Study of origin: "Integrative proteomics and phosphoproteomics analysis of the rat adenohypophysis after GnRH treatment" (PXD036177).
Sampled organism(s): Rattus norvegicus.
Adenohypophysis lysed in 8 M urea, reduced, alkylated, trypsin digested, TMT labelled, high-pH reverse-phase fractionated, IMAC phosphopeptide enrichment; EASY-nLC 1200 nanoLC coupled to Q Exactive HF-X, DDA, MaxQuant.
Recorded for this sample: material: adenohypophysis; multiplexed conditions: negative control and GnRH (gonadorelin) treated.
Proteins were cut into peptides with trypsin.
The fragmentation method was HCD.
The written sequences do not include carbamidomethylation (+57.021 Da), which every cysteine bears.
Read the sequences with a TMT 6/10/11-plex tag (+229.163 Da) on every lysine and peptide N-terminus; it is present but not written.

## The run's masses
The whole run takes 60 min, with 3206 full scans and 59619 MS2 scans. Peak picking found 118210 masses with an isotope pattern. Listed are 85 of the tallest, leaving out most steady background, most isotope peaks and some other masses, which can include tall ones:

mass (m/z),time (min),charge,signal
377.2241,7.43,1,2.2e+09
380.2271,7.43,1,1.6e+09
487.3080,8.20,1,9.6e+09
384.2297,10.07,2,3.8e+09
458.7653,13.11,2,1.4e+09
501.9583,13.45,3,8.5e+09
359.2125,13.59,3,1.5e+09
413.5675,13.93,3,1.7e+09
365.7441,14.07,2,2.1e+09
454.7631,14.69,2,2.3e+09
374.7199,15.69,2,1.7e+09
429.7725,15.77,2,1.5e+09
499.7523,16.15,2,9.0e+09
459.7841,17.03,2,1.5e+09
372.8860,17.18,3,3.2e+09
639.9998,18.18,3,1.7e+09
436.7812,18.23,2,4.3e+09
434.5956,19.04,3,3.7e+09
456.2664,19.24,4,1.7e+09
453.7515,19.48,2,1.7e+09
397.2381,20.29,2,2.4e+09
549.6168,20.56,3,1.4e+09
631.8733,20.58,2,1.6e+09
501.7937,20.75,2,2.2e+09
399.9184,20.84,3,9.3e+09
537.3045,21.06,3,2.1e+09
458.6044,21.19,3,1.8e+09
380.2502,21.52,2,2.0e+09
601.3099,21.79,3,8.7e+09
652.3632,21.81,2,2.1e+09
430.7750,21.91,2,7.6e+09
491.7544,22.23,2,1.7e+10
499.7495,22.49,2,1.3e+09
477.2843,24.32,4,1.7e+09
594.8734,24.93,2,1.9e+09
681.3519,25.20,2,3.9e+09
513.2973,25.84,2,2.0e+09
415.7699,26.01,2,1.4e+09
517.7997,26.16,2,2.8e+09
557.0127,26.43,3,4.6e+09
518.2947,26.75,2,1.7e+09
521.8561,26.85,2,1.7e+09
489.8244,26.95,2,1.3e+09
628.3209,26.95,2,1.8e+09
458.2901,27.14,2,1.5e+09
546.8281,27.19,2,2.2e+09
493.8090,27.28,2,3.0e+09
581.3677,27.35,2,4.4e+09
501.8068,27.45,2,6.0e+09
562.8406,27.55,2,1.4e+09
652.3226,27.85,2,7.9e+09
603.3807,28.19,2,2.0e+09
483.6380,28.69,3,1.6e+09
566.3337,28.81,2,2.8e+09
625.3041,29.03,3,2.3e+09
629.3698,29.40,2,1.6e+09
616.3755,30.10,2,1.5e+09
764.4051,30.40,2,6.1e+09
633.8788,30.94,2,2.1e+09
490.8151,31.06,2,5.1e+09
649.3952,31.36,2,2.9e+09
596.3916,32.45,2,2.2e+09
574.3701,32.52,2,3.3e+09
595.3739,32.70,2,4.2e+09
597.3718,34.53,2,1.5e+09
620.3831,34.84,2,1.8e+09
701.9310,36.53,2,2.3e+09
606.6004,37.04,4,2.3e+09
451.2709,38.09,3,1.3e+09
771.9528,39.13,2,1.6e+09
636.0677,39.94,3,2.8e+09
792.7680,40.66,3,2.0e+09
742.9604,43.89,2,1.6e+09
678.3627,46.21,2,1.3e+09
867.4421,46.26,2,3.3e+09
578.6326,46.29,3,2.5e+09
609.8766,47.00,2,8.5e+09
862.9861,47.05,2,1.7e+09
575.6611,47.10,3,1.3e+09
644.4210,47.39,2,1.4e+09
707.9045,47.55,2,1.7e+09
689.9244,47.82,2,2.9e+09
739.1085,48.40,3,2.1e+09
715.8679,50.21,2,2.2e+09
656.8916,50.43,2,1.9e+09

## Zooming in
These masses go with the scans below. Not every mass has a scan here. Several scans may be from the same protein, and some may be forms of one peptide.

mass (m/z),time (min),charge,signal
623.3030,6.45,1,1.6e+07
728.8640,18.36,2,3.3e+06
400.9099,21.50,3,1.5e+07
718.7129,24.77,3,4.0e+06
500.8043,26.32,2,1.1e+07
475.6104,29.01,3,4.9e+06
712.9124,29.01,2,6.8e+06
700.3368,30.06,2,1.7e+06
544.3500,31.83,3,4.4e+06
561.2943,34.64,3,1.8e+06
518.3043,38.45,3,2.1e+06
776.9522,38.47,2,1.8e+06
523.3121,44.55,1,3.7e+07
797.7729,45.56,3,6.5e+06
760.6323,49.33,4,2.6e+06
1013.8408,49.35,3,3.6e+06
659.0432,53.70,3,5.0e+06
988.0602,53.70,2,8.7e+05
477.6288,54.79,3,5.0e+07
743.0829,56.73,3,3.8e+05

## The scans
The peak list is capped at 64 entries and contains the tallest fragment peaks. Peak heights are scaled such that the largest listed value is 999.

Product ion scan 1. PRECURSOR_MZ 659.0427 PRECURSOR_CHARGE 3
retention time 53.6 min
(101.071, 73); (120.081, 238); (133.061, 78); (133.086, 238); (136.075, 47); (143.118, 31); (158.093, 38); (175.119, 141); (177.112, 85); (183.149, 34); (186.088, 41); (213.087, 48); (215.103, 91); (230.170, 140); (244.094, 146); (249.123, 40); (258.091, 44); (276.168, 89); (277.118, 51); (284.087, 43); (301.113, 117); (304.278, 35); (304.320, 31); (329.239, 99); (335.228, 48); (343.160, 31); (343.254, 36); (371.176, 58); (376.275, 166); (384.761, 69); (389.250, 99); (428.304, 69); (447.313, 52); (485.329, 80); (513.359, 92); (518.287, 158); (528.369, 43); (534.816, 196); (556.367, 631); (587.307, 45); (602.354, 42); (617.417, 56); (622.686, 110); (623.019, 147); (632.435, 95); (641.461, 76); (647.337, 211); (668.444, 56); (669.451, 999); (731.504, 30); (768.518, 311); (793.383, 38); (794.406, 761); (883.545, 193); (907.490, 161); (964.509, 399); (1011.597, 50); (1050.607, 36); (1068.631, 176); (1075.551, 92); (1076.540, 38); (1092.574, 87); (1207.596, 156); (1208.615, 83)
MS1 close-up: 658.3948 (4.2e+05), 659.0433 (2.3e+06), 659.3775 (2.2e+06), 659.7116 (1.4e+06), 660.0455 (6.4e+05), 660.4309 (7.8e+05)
Candidate: VVGALVDQGIFEELTR
Posterior probability: 99%
Fragment annotation: Imm-Q at 101.071 | Imm-F at 120.081 | y1-NH3 at 158.093 | y1 at 175.119 | internal QG at 186.088 | internal VD at 215.103 | tag ion at 230.170 | internal DQ at 244.094 | internal FE-CO at 249.123 | y2 at 276.168 | internal FE at 277.118 | internal DQG at 301.113 | b1 at 329.239 | internal VDQ at 343.160 | y3 at 389.250 | b2 at 428.304 | b3 at 485.329 | y4 at 518.287 | a4 at 528.369 | b4 at 556.367 | y5 at 647.337 | b5 at 669.451 | b6 at 768.518 | y6 at 794.406 | b7 at 883.545 | y7 at 907.490 | y8 at 964.509 | b8 at 1011.597 | b9-H2O at 1050.607 | b9 at 1068.631 | y9-NH3 at 1075.551 | y9 at 1092.574 | y10 at 1207.596

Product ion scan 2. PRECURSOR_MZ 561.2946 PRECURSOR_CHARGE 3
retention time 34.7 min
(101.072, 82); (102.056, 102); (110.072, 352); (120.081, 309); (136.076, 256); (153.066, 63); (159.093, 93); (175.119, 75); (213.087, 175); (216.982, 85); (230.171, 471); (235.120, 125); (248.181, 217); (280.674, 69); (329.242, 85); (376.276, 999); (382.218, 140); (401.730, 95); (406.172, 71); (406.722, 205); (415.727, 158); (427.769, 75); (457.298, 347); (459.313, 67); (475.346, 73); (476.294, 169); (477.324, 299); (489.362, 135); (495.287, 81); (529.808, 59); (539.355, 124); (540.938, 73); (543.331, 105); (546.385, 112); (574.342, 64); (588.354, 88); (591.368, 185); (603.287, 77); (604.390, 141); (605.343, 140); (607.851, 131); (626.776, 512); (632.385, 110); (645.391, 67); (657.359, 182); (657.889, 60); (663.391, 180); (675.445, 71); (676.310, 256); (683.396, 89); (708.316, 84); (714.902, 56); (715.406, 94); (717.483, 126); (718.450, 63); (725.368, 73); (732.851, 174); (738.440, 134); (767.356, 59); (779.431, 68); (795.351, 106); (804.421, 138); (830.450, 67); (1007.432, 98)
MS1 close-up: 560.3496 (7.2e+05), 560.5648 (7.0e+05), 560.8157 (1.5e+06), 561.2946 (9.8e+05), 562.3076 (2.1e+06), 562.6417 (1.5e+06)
Candidate: SSCGSSPDLWK
Posterior probability: 40%
Fragment annotation: Imm-W at 159.093 | tag ion at 230.171 | y1 at 376.276 | y3 at 675.445 | b5 at 708.316 | a6 at 767.356 | b6 at 795.351 | b8 at 1007.432

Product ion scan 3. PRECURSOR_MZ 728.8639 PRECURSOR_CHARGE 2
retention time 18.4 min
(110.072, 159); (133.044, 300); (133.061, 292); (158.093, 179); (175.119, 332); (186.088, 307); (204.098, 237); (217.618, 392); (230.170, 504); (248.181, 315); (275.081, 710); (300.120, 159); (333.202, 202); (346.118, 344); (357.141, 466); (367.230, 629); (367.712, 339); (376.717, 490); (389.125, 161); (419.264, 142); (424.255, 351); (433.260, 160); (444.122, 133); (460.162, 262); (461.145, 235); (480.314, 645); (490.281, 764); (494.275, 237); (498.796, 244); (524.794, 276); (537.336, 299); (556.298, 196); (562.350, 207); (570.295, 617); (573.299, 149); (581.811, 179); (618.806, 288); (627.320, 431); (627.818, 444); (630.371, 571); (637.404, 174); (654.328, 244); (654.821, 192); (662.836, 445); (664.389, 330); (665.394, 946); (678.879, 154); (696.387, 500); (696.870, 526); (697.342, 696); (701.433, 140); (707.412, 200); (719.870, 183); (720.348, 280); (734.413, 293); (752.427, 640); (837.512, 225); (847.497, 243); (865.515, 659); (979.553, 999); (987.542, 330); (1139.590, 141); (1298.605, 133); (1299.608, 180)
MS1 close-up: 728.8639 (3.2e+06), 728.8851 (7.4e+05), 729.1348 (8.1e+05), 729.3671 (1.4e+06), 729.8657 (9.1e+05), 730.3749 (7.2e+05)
Candidate: HLGQSLNCNAN
Posterior probability: 99%
Fragment annotation: Imm-H at 110.072 | Imm-C(cam) at 133.044 | y1 at 133.061 | y2-H2O at 186.088 | y2 at 204.098 | tag ion at 230.170 | internal NC at 275.081 | internal CNA at 346.118 | b1 at 367.230 | b5-H2O(2+) at 367.712 | b5(2+) at 376.717 | internal NCN at 389.125 | b6-H2O(2+) at 424.255 | b6(2+) at 433.260 | y4-H2O at 460.162 | y4-NH3 at 461.145 | b2 at 480.314 | b7(2+) at 490.281 | b3 at 537.336 | b8(2+) at 570.295 | b9-NH3(2+) at 618.806 | b9(2+) at 627.320 | b9(2+) iso1 at 627.818 | a4 at 637.404 | b10-NH3(2+) at 654.328 | b10(2+) at 662.836 | b4 at 665.394 | prec-NH3(2+) at 720.348 | b5-H2O at 734.413 | b5 at 752.427 | a6 at 837.512 | b6-H2O at 847.497 | b6 at 865.515 | b7 at 979.553 | b8 at 1139.590

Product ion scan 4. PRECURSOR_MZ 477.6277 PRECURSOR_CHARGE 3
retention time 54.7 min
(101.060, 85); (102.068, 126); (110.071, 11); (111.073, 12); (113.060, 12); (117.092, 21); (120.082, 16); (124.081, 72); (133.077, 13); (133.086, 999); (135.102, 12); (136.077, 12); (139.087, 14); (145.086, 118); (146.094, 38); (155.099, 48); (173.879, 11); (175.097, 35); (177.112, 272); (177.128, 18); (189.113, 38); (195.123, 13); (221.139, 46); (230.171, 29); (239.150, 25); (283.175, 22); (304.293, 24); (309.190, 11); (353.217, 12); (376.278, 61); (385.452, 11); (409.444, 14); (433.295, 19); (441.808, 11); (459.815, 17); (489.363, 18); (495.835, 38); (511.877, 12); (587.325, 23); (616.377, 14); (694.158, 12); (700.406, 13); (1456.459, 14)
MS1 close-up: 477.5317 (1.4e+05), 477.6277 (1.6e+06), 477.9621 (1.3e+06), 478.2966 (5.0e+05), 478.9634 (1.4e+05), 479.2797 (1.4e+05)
Candidate: no peptide assigned

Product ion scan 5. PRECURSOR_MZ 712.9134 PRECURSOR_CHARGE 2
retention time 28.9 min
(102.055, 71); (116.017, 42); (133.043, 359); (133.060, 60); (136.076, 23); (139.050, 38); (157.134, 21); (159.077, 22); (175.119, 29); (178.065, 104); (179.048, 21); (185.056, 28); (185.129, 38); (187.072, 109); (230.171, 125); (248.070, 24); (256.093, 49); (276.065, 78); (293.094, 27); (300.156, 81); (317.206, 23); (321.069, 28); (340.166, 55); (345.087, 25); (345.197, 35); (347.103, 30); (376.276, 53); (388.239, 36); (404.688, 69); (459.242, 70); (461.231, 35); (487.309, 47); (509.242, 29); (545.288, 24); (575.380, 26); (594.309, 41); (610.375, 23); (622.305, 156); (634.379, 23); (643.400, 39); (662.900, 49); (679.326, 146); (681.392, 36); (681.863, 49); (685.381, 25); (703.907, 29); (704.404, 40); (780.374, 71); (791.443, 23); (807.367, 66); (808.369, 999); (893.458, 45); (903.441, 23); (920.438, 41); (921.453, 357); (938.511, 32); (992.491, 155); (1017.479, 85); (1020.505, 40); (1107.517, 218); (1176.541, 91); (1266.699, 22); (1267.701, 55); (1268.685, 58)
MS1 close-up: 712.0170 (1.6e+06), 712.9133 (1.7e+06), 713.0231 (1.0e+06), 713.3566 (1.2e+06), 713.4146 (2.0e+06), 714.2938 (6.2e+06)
Candidate: SAVFSEAQK
Posterior probability: 90%
Fragment annotation: Imm-E at 102.055 | tag ion at 230.171 | b1 at 317.206 | y1 at 376.276 | b2 at 388.239 | b3 at 487.309 | y3 at 575.380 | b4 at 634.379 | prec-H2O(2+) at 703.907 | y4 at 704.404 | y5 at 791.443 | y6 at 938.511

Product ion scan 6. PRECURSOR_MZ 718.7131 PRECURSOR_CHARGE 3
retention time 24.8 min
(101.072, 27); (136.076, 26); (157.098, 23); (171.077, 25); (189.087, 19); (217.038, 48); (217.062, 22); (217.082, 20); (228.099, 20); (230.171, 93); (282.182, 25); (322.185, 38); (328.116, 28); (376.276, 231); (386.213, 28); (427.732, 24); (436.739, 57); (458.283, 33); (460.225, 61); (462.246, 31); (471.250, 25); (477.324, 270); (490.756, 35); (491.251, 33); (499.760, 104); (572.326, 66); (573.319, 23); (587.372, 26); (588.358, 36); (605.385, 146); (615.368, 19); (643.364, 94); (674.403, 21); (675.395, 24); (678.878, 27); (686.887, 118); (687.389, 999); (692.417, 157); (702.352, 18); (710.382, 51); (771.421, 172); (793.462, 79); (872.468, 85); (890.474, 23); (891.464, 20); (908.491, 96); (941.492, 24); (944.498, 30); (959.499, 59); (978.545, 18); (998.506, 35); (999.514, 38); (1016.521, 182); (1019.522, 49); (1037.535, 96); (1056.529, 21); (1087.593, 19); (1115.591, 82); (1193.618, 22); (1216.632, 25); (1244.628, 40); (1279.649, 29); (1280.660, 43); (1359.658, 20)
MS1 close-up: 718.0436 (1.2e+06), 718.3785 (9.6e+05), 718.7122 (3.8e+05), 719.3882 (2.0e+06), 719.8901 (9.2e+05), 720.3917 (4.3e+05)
Candidate: LDNAQTSGVEDTSQTK picked at isotope +2
Posterior probability: 99%
Fragment annotation: Imm-Q at 101.072 | internal GV at 157.098 | internal TS-H2O at 171.077 | internal TS at 189.087 | internal DT at 217.082 | tag ion at 230.171 | y1 at 376.276 | b2 at 458.283 | y2 at 477.324 | b3 at 572.326 | y3-H2O at 587.372 | y3-NH3 at 588.358 | y3 at 605.385 | a4 at 615.368 | b4 at 643.364 | y4-H2O at 674.403 | y4-NH3 at 675.395 | y4 at 692.417 | b5 at 771.421 | y5 at 793.462 | b6 at 872.468 | y6-H2O at 890.474 | y6-NH3 at 891.464 | y6 at 908.491 | b7-H2O at 941.492 | b7 at 959.499 | b8-H2O at 998.506 | b8-H2O iso1 at 999.514 | b8 at 1016.521 | y7-H2O at 1019.522 | y7 at 1037.535 | a9 at 1087.593 | b9 at 1115.591 | y9 at 1193.618 | a10 at 1216.632 | b10 at 1244.628 | y10 at 1280.660 | b11 at 1359.658

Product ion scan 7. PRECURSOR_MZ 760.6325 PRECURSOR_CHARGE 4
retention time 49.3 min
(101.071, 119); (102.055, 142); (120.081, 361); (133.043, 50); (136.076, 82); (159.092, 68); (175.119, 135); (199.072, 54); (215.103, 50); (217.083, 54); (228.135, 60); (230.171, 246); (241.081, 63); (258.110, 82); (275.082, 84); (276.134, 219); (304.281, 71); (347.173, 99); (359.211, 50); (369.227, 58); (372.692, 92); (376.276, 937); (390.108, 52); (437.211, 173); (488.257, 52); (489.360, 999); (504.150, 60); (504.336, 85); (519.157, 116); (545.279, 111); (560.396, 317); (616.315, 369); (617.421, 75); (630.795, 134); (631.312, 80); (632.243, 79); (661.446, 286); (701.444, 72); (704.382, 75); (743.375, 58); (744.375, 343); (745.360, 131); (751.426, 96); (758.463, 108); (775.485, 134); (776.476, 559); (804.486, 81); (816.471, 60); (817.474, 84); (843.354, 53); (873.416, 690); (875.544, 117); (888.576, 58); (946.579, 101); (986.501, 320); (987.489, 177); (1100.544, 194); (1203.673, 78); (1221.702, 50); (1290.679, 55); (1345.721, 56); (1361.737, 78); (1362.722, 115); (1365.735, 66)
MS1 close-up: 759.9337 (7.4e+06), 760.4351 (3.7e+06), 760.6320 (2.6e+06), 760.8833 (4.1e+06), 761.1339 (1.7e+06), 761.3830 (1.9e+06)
Candidate: EEGAQELNCNDETVFQAVDTALK
Posterior probability: 99%
Fragment annotation: Imm-Q at 101.071 | Imm-E at 102.055 | Imm-F at 120.081 | Imm-C(cam) at 133.043 | internal DT-H2O at 199.072 | internal VD at 215.103 | internal DT at 217.083 | internal LN at 228.135 | tag ion at 230.171 | internal QE at 258.110 | internal NC at 275.082 | internal FQ at 276.134 | internal FQA at 347.173 | b1 at 359.211 | y1 at 376.276 | internal CND at 390.108 | b2 at 488.257 | y2 at 489.360 | internal NCND at 504.150 | b3 at 545.279 | y3 at 560.396 | b4 at 616.315 | y4 at 661.446 | b5 at 744.375 | y5-H2O at 758.463 | y5 at 776.476 | b6 at 873.416 | y6 at 875.544 | y7 at 946.579 | b7 at 986.501 | b8 at 1100.544 | y9 at 1221.702

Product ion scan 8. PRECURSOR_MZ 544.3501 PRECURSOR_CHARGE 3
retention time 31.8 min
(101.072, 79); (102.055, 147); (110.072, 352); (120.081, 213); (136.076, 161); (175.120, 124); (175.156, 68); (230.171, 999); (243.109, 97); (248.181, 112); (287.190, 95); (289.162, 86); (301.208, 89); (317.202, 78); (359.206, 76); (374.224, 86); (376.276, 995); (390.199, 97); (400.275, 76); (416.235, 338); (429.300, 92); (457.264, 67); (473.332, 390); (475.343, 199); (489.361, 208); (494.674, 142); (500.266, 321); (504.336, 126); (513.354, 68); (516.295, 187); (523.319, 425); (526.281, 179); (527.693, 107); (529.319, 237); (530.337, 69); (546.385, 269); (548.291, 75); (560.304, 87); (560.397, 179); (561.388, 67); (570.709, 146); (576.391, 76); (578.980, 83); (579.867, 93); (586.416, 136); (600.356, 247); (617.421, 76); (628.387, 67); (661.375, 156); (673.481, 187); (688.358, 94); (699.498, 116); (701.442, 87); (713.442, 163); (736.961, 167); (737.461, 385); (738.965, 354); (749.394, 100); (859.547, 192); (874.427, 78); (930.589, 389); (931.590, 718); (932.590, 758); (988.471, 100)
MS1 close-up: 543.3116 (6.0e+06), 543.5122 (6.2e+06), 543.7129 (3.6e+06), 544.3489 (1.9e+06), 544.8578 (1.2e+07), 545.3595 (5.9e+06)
Candidate: ETIKDLPK
Posterior probability: 95%
Fragment annotation: Imm-E at 102.055 | tag ion at 230.171 | b1 at 359.206 | y1 at 376.276 | y2 at 473.332 | b5(2+) at 523.319 | b6(2+) at 579.867 | y3 at 586.416 | b7(2+) at 628.387 | y4 at 701.442 | b4 at 930.589

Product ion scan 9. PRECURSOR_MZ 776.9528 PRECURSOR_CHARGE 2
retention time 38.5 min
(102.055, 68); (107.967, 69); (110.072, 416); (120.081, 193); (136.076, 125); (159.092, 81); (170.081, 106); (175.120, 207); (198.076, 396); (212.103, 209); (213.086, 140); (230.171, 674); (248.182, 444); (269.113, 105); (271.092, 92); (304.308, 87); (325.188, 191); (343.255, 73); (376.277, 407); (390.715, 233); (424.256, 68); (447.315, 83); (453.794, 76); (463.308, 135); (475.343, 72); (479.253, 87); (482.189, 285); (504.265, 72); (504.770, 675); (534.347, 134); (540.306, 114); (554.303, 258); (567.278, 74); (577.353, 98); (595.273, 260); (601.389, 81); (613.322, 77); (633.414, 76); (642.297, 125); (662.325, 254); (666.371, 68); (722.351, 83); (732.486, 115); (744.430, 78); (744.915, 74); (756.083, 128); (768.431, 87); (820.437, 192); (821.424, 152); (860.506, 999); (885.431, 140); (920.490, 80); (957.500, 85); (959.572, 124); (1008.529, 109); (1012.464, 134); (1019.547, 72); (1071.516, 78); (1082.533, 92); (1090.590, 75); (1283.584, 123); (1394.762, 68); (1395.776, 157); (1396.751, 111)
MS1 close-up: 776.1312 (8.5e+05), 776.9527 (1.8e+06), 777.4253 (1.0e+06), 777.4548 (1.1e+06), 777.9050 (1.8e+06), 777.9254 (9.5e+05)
Candidate: GFCQVVVASK
Posterior probability: 90%
Fragment annotation: Imm-F at 120.081 | tag ion at 230.171 | y1 at 376.277 | y2 at 463.308 | y3 at 534.347 | y4 at 633.414 | b4 at 722.351 | y5 at 732.486 | prec-NH3(2+) at 768.431 | b5 at 821.424 | b6 at 920.490 | b7 at 1019.547 | b8 at 1090.590

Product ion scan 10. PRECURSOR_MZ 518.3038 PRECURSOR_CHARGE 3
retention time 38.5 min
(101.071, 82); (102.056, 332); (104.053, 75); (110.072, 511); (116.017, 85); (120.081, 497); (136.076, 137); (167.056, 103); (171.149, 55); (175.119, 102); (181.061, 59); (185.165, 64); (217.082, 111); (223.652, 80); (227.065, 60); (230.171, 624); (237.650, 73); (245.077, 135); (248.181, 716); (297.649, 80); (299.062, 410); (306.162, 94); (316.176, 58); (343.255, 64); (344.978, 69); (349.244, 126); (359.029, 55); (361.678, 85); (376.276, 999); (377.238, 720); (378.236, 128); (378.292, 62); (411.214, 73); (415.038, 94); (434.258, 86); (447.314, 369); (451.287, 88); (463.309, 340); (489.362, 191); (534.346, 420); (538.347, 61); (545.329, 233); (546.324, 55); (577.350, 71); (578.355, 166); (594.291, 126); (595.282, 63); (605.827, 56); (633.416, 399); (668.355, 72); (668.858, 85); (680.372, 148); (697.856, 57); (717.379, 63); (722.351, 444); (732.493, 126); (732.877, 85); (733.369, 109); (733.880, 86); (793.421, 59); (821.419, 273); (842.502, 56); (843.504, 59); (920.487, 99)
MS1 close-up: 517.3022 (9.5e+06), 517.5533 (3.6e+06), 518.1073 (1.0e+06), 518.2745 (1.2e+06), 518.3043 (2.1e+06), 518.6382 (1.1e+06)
Same neutral mass as scan 9, in a different charge state and at about the same time. Shared peaks include scan 9's b4, b5, b6, y1, y2, y3 and y4.
Candidate: GFCQVVVASK
Posterior probability: 98%
Fragment annotation: Imm-Q at 101.071 | Imm-F at 120.081 | tag ion at 230.171 | y1 at 376.276 | b2 at 434.258 | y2 at 463.309 | y3 at 534.346 | b3 at 594.291 | y4 at 633.416 | b4 at 722.351 | a5 at 793.421 | b5 at 821.419 | b6 at 920.487

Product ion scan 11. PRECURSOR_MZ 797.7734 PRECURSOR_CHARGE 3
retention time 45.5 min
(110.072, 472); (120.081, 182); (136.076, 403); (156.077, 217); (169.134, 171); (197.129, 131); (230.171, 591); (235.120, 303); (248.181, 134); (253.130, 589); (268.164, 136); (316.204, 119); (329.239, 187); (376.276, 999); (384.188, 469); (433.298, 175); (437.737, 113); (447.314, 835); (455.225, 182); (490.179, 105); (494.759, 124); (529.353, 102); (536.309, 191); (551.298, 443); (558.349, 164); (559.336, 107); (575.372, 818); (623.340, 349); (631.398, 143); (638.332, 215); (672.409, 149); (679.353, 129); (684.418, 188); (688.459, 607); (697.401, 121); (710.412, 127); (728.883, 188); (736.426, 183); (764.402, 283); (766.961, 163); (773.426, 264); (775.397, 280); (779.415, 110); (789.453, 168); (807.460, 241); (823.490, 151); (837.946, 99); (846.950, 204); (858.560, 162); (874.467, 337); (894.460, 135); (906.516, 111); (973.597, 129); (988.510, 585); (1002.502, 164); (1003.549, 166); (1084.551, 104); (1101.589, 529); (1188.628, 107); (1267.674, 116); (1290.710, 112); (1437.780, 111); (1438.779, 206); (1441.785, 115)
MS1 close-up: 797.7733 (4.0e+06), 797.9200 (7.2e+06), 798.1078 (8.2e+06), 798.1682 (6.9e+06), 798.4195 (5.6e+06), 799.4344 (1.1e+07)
Candidate: LQGSCVNISTEDGLLQAK
Posterior probability: 99%
Fragment annotation: tag ion at 230.171 | y1 at 376.276 | y2 at 447.314 | y3-NH3 at 558.349 | y3 at 575.372 | y4 at 688.459 | b5 at 775.397 | y6 at 858.560 | b6 at 874.467 | y7 at 973.597 | b7 at 988.510 | b8 at 1101.589 | b9 at 1188.628 | y10 at 1290.710

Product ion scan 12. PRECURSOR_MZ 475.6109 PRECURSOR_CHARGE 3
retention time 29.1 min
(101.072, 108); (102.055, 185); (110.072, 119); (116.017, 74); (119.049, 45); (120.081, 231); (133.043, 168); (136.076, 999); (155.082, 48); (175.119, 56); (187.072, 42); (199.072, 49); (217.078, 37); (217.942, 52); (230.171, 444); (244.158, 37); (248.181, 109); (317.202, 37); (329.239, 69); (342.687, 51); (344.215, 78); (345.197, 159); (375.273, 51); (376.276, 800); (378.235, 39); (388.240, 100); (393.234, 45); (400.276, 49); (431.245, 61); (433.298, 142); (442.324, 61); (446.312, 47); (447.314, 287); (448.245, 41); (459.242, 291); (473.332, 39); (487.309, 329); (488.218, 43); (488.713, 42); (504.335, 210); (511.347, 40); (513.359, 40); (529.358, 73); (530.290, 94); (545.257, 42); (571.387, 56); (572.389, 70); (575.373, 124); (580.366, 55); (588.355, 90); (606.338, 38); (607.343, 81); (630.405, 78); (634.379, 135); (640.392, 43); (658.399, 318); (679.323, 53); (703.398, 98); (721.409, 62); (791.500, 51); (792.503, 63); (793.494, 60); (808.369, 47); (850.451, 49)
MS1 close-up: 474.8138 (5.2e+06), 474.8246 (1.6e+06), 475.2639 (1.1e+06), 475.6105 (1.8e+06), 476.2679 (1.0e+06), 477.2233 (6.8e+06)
The same neutral mass as scan 5, in a different charge state and at about the same time. Recurring here: that scan's b1, b2, b3, b4, y1 and y3.
Candidate: SAVFSEAQK
Posterior probability: 99%
Fragment annotation: Imm-Q at 101.072 | Imm-E at 102.055 | Imm-F at 120.081 | tag ion at 230.171 | y2-NH3(2+) at 244.158 | b1 at 317.202 | y1 at 376.276 | b2 at 388.240 | b3 at 487.309 | y2 at 504.335 | y3 at 575.373 | b4 at 634.379 | b5-H2O at 703.398 | b5 at 721.409 | b6 at 850.451

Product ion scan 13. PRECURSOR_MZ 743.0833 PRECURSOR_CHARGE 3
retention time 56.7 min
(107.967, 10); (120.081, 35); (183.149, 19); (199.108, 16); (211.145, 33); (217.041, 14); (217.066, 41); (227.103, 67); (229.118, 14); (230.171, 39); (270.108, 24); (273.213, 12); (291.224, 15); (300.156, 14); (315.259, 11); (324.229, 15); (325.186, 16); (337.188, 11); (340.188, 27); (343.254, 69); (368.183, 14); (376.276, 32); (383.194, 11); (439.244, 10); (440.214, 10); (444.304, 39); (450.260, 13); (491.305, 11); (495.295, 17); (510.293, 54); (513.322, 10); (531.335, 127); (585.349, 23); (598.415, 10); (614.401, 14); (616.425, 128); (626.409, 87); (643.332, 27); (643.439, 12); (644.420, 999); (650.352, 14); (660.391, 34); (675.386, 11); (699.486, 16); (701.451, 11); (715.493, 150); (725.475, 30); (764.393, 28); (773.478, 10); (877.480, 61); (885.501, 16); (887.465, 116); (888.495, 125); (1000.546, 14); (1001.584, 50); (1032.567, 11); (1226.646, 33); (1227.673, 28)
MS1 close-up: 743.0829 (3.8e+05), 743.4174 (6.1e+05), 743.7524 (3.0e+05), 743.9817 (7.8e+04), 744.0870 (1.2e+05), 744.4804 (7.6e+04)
Candidate: YGPLLDLPELPFPELER
Posterior probability: 99%
Fragment annotation: Imm-F at 120.081 | tag ion at 230.171 | b2 at 450.260 | y5 at 643.332 | b4 at 660.391 | b5 at 773.478 | y7 at 887.465 | b6 at 888.495 | y8 at 1000.546 | b7 at 1001.584 | y10 at 1226.646 | b9 at 1227.673

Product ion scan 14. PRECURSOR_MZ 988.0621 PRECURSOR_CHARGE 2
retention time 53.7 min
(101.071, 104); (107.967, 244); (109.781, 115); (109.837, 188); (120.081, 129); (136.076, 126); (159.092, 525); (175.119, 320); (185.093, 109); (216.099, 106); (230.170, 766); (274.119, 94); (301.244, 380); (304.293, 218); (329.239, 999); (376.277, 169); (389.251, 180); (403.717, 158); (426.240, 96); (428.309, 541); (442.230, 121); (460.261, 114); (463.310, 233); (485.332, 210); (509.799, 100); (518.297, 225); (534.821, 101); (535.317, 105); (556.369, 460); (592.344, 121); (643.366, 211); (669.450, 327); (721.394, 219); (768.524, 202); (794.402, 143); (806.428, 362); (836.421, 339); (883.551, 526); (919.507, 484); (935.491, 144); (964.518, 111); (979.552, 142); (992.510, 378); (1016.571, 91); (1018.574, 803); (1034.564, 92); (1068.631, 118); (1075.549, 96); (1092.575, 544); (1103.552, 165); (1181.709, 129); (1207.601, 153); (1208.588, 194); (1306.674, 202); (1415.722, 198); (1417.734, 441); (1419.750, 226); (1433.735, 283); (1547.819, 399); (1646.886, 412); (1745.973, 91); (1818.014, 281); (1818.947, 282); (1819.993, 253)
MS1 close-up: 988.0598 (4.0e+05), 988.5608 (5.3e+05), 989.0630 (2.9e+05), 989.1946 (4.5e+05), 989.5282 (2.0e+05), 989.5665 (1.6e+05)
Same neutral mass as scan 1, at another charge and at about the same time. Recurring here: that scan's b9, y1, y3, y4, y6, y8, y9 and y10.
Candidate: VVGALVDQGIFEELTR
Posterior probability: 99%
Fragment annotation: Imm-Q at 101.071 | Imm-F at 120.081 | y1 at 175.119 | tag ion at 230.170 | a1 at 301.244 | b1 at 329.239 | y3 at 389.251 | b2 at 428.309 | b3 at 485.332 | y4 at 518.297 | b4 at 556.369 | b5 at 669.450 | b6 at 768.524 | y6 at 794.402 | b7 at 883.551 | y8 at 964.518 | prec-NH3(2+) at 979.552 | b9 at 1068.631 | y9-NH3 at 1075.549 | y9 at 1092.575 | b10 at 1181.709 | y10 at 1207.601 | y11 at 1306.674 | y12 at 1419.750 | y14 at 1547.819 | y15 at 1646.886

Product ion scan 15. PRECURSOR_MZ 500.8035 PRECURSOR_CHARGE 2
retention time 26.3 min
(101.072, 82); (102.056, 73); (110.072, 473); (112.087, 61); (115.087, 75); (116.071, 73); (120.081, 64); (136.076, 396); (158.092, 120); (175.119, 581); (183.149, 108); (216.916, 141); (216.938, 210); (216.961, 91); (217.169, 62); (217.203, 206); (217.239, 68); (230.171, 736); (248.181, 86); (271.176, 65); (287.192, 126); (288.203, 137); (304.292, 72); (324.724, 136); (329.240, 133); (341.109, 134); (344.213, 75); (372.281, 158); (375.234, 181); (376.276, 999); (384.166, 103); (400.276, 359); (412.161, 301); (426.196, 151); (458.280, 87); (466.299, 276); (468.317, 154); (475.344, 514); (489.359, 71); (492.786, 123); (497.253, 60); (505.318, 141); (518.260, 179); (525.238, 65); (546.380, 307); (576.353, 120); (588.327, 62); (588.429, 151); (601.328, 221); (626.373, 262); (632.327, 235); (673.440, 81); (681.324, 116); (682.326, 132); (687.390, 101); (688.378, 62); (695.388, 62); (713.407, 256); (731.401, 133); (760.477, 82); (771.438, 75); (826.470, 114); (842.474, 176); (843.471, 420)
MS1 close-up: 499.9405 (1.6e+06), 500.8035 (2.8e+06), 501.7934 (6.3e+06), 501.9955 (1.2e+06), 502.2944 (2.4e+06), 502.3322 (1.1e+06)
Candidate: GIPESLR
Posterior probability: 95%
Fragment annotation: Imm-E at 102.056 | Imm-R-NH3 at 112.087 | y1-NH3 at 158.092 | y1 at 175.119 | tag ion at 230.171 | y2-NH3 at 271.176 | b1 at 287.192 | y2 at 288.203 | a2 at 372.281 | y3 at 375.234 | b2 at 400.276 | y5 at 601.328 | b4 at 626.373 | b5-H2O at 695.388 | b5 at 713.407

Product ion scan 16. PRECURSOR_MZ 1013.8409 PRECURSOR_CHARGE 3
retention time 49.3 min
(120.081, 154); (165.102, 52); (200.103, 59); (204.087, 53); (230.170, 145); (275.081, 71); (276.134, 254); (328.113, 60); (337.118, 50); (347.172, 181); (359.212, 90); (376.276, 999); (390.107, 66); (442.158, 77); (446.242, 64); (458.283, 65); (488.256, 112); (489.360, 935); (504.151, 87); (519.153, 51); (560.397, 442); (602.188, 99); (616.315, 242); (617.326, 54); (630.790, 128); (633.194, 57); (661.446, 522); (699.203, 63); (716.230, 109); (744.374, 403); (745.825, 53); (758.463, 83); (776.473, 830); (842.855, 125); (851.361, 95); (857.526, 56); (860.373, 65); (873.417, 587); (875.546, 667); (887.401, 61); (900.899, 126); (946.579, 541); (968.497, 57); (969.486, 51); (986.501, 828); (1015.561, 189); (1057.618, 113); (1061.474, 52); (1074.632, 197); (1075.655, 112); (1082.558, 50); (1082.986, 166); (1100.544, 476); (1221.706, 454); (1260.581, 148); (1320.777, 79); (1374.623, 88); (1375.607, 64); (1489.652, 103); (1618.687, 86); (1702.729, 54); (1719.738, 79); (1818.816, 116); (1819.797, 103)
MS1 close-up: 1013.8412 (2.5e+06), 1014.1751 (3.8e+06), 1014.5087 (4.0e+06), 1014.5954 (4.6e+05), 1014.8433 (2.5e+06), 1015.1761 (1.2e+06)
The same neutral mass as scan 7, at another charge and at about the same time. The peaks in common include that scan's y1, y2, y3, y4, y5, y6, y7 and y9.
Candidate: EEGAQELNCNDETVFQAVDTALK
Posterior probability: 99%
Fragment annotation: Imm-F at 120.081 | internal AQ at 200.103 | tag ion at 230.170 | internal NC at 275.081 | internal FQ at 276.134 | internal FQA at 347.172 | b1 at 359.212 | y1 at 376.276 | internal CND at 390.107 | internal VFQA at 446.242 | b2 at 488.256 | y2 at 489.360 | internal NCND at 504.151 | internal CNDE at 519.153 | y3 at 560.397 | b4 at 616.315 | y4 at 661.446 | b5 at 744.374 | y5-H2O at 758.463 | y5 at 776.473 | y6-H2O at 857.526 | b6 at 873.417 | y6 at 875.546 | y7 at 946.579 | b7-H2O at 968.497 | b7 at 986.501 | y8-NH3 at 1057.618 | y8 at 1074.632 | b8 at 1100.544 | y9 at 1221.706 | b9 at 1260.581 | y10 at 1320.777 | b10 at 1374.623 | b11 at 1489.652 | b12 at 1618.687 | b13 at 1719.738 | b14 at 1818.816

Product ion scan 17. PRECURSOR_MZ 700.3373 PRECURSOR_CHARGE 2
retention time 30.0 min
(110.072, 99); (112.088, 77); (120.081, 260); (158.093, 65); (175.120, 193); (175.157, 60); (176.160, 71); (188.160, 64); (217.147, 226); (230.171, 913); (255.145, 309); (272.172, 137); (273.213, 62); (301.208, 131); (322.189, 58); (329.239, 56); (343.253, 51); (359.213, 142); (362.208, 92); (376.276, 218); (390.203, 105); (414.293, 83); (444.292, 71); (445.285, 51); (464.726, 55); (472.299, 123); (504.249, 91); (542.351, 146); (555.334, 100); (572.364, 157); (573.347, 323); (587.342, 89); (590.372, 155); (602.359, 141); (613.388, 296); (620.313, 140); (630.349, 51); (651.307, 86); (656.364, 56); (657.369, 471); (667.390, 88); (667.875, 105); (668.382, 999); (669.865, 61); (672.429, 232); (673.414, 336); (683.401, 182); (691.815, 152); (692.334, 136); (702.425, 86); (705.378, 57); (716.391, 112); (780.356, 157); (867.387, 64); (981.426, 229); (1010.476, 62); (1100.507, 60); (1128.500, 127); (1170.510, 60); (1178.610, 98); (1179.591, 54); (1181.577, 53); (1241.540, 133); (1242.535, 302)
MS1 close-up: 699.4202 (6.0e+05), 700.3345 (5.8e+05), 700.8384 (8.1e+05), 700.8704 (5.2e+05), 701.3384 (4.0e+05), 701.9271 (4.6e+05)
Candidate: CNFESNFPR
Posterior probability: 99%
Fragment annotation: Imm-R-NH3 at 112.088 | Imm-F at 120.081 | y1-NH3 at 158.093 | y1 at 175.120 | tag ion at 230.171 | y2-NH3 at 255.145 | y2 at 272.172 | a1 at 362.208 | b1 at 390.203 | b2 at 504.249 | y5 at 620.313 | b3 at 651.307 | prec-NH3(2+) at 691.815 | b4 at 780.356 | b5 at 867.387 | b6 at 981.426 | y8 at 1010.476 | a7 at 1100.507 | b7 at 1128.500

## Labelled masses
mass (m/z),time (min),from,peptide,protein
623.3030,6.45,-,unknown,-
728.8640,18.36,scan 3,HLGQSLNCNAN,Map1 (or a close relative)
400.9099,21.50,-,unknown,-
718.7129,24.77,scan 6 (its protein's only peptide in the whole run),LDNAQTSGVEDTSQTK picked at isotope +2,Rsf1 (rests on one peptide)
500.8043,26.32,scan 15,GIPESLR,Tbc1d9b
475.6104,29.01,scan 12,SAVFSEAQK,Champ1
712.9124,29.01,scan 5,SAVFSEAQK,Champ1
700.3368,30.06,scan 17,CNFESNFPR,Champ1
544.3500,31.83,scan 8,ETIKDLPK,Tbc1d9b
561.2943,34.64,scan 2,SSCGSSPDLWK (only a guess),"Champ1, if the peptide is right"
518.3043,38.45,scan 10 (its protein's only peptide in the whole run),GFCQVVVASK,Slc12a4 (rests on one peptide)
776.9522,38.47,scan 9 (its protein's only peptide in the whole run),GFCQVVVASK,Slc12a4 (rests on one peptide)
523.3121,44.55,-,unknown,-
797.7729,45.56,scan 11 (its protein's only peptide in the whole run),LQGSCVNISTEDGLLQAK,Fam185a (rests on one peptide)
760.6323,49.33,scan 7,EEGAQELNCNDETVFQAVDTALK,Map1
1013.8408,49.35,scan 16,EEGAQELNCNDETVFQAVDTALK,Map1
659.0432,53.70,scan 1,VVGALVDQGIFEELTR,Tbc1d9b
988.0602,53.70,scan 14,VVGALVDQGIFEELTR,Tbc1d9b
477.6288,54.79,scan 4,unknown,-
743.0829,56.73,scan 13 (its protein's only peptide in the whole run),YGPLLDLPELPFPELER,Rsf1 (rests on one peptide)

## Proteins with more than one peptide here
- Scans 1, 8, 14 and 15: 3 peptides of TBC1 domain family member 9B (Tbc1d9b, F1LRL4). These scans cover residues 509-515, 633-648 and 1017-1024 of its 1263 residues.
- Scans 3, 7 and 16: 2 peptides of T-kininogen 1 (Map1, P01048). These scans cover residues 20-42 and 343-353 of its 430 residues. 1 of the peptides could also come from a close relative.
- Scans 5, 12 and 17: 2 peptides of Chromosome alignment-maintaining phosphoprotein 1 (Champ1, A6IWF8). These scans cover residues 556-564 and 759-767 of its 801 residues. Scan 2 may belong here too.
- Scans 6 and 13: 2 peptides of Remodeling and spacing factor 1 (Rsf1, D3ZGQ8). These scans cover residues 37-53 and 687-702 of its 1448 residues.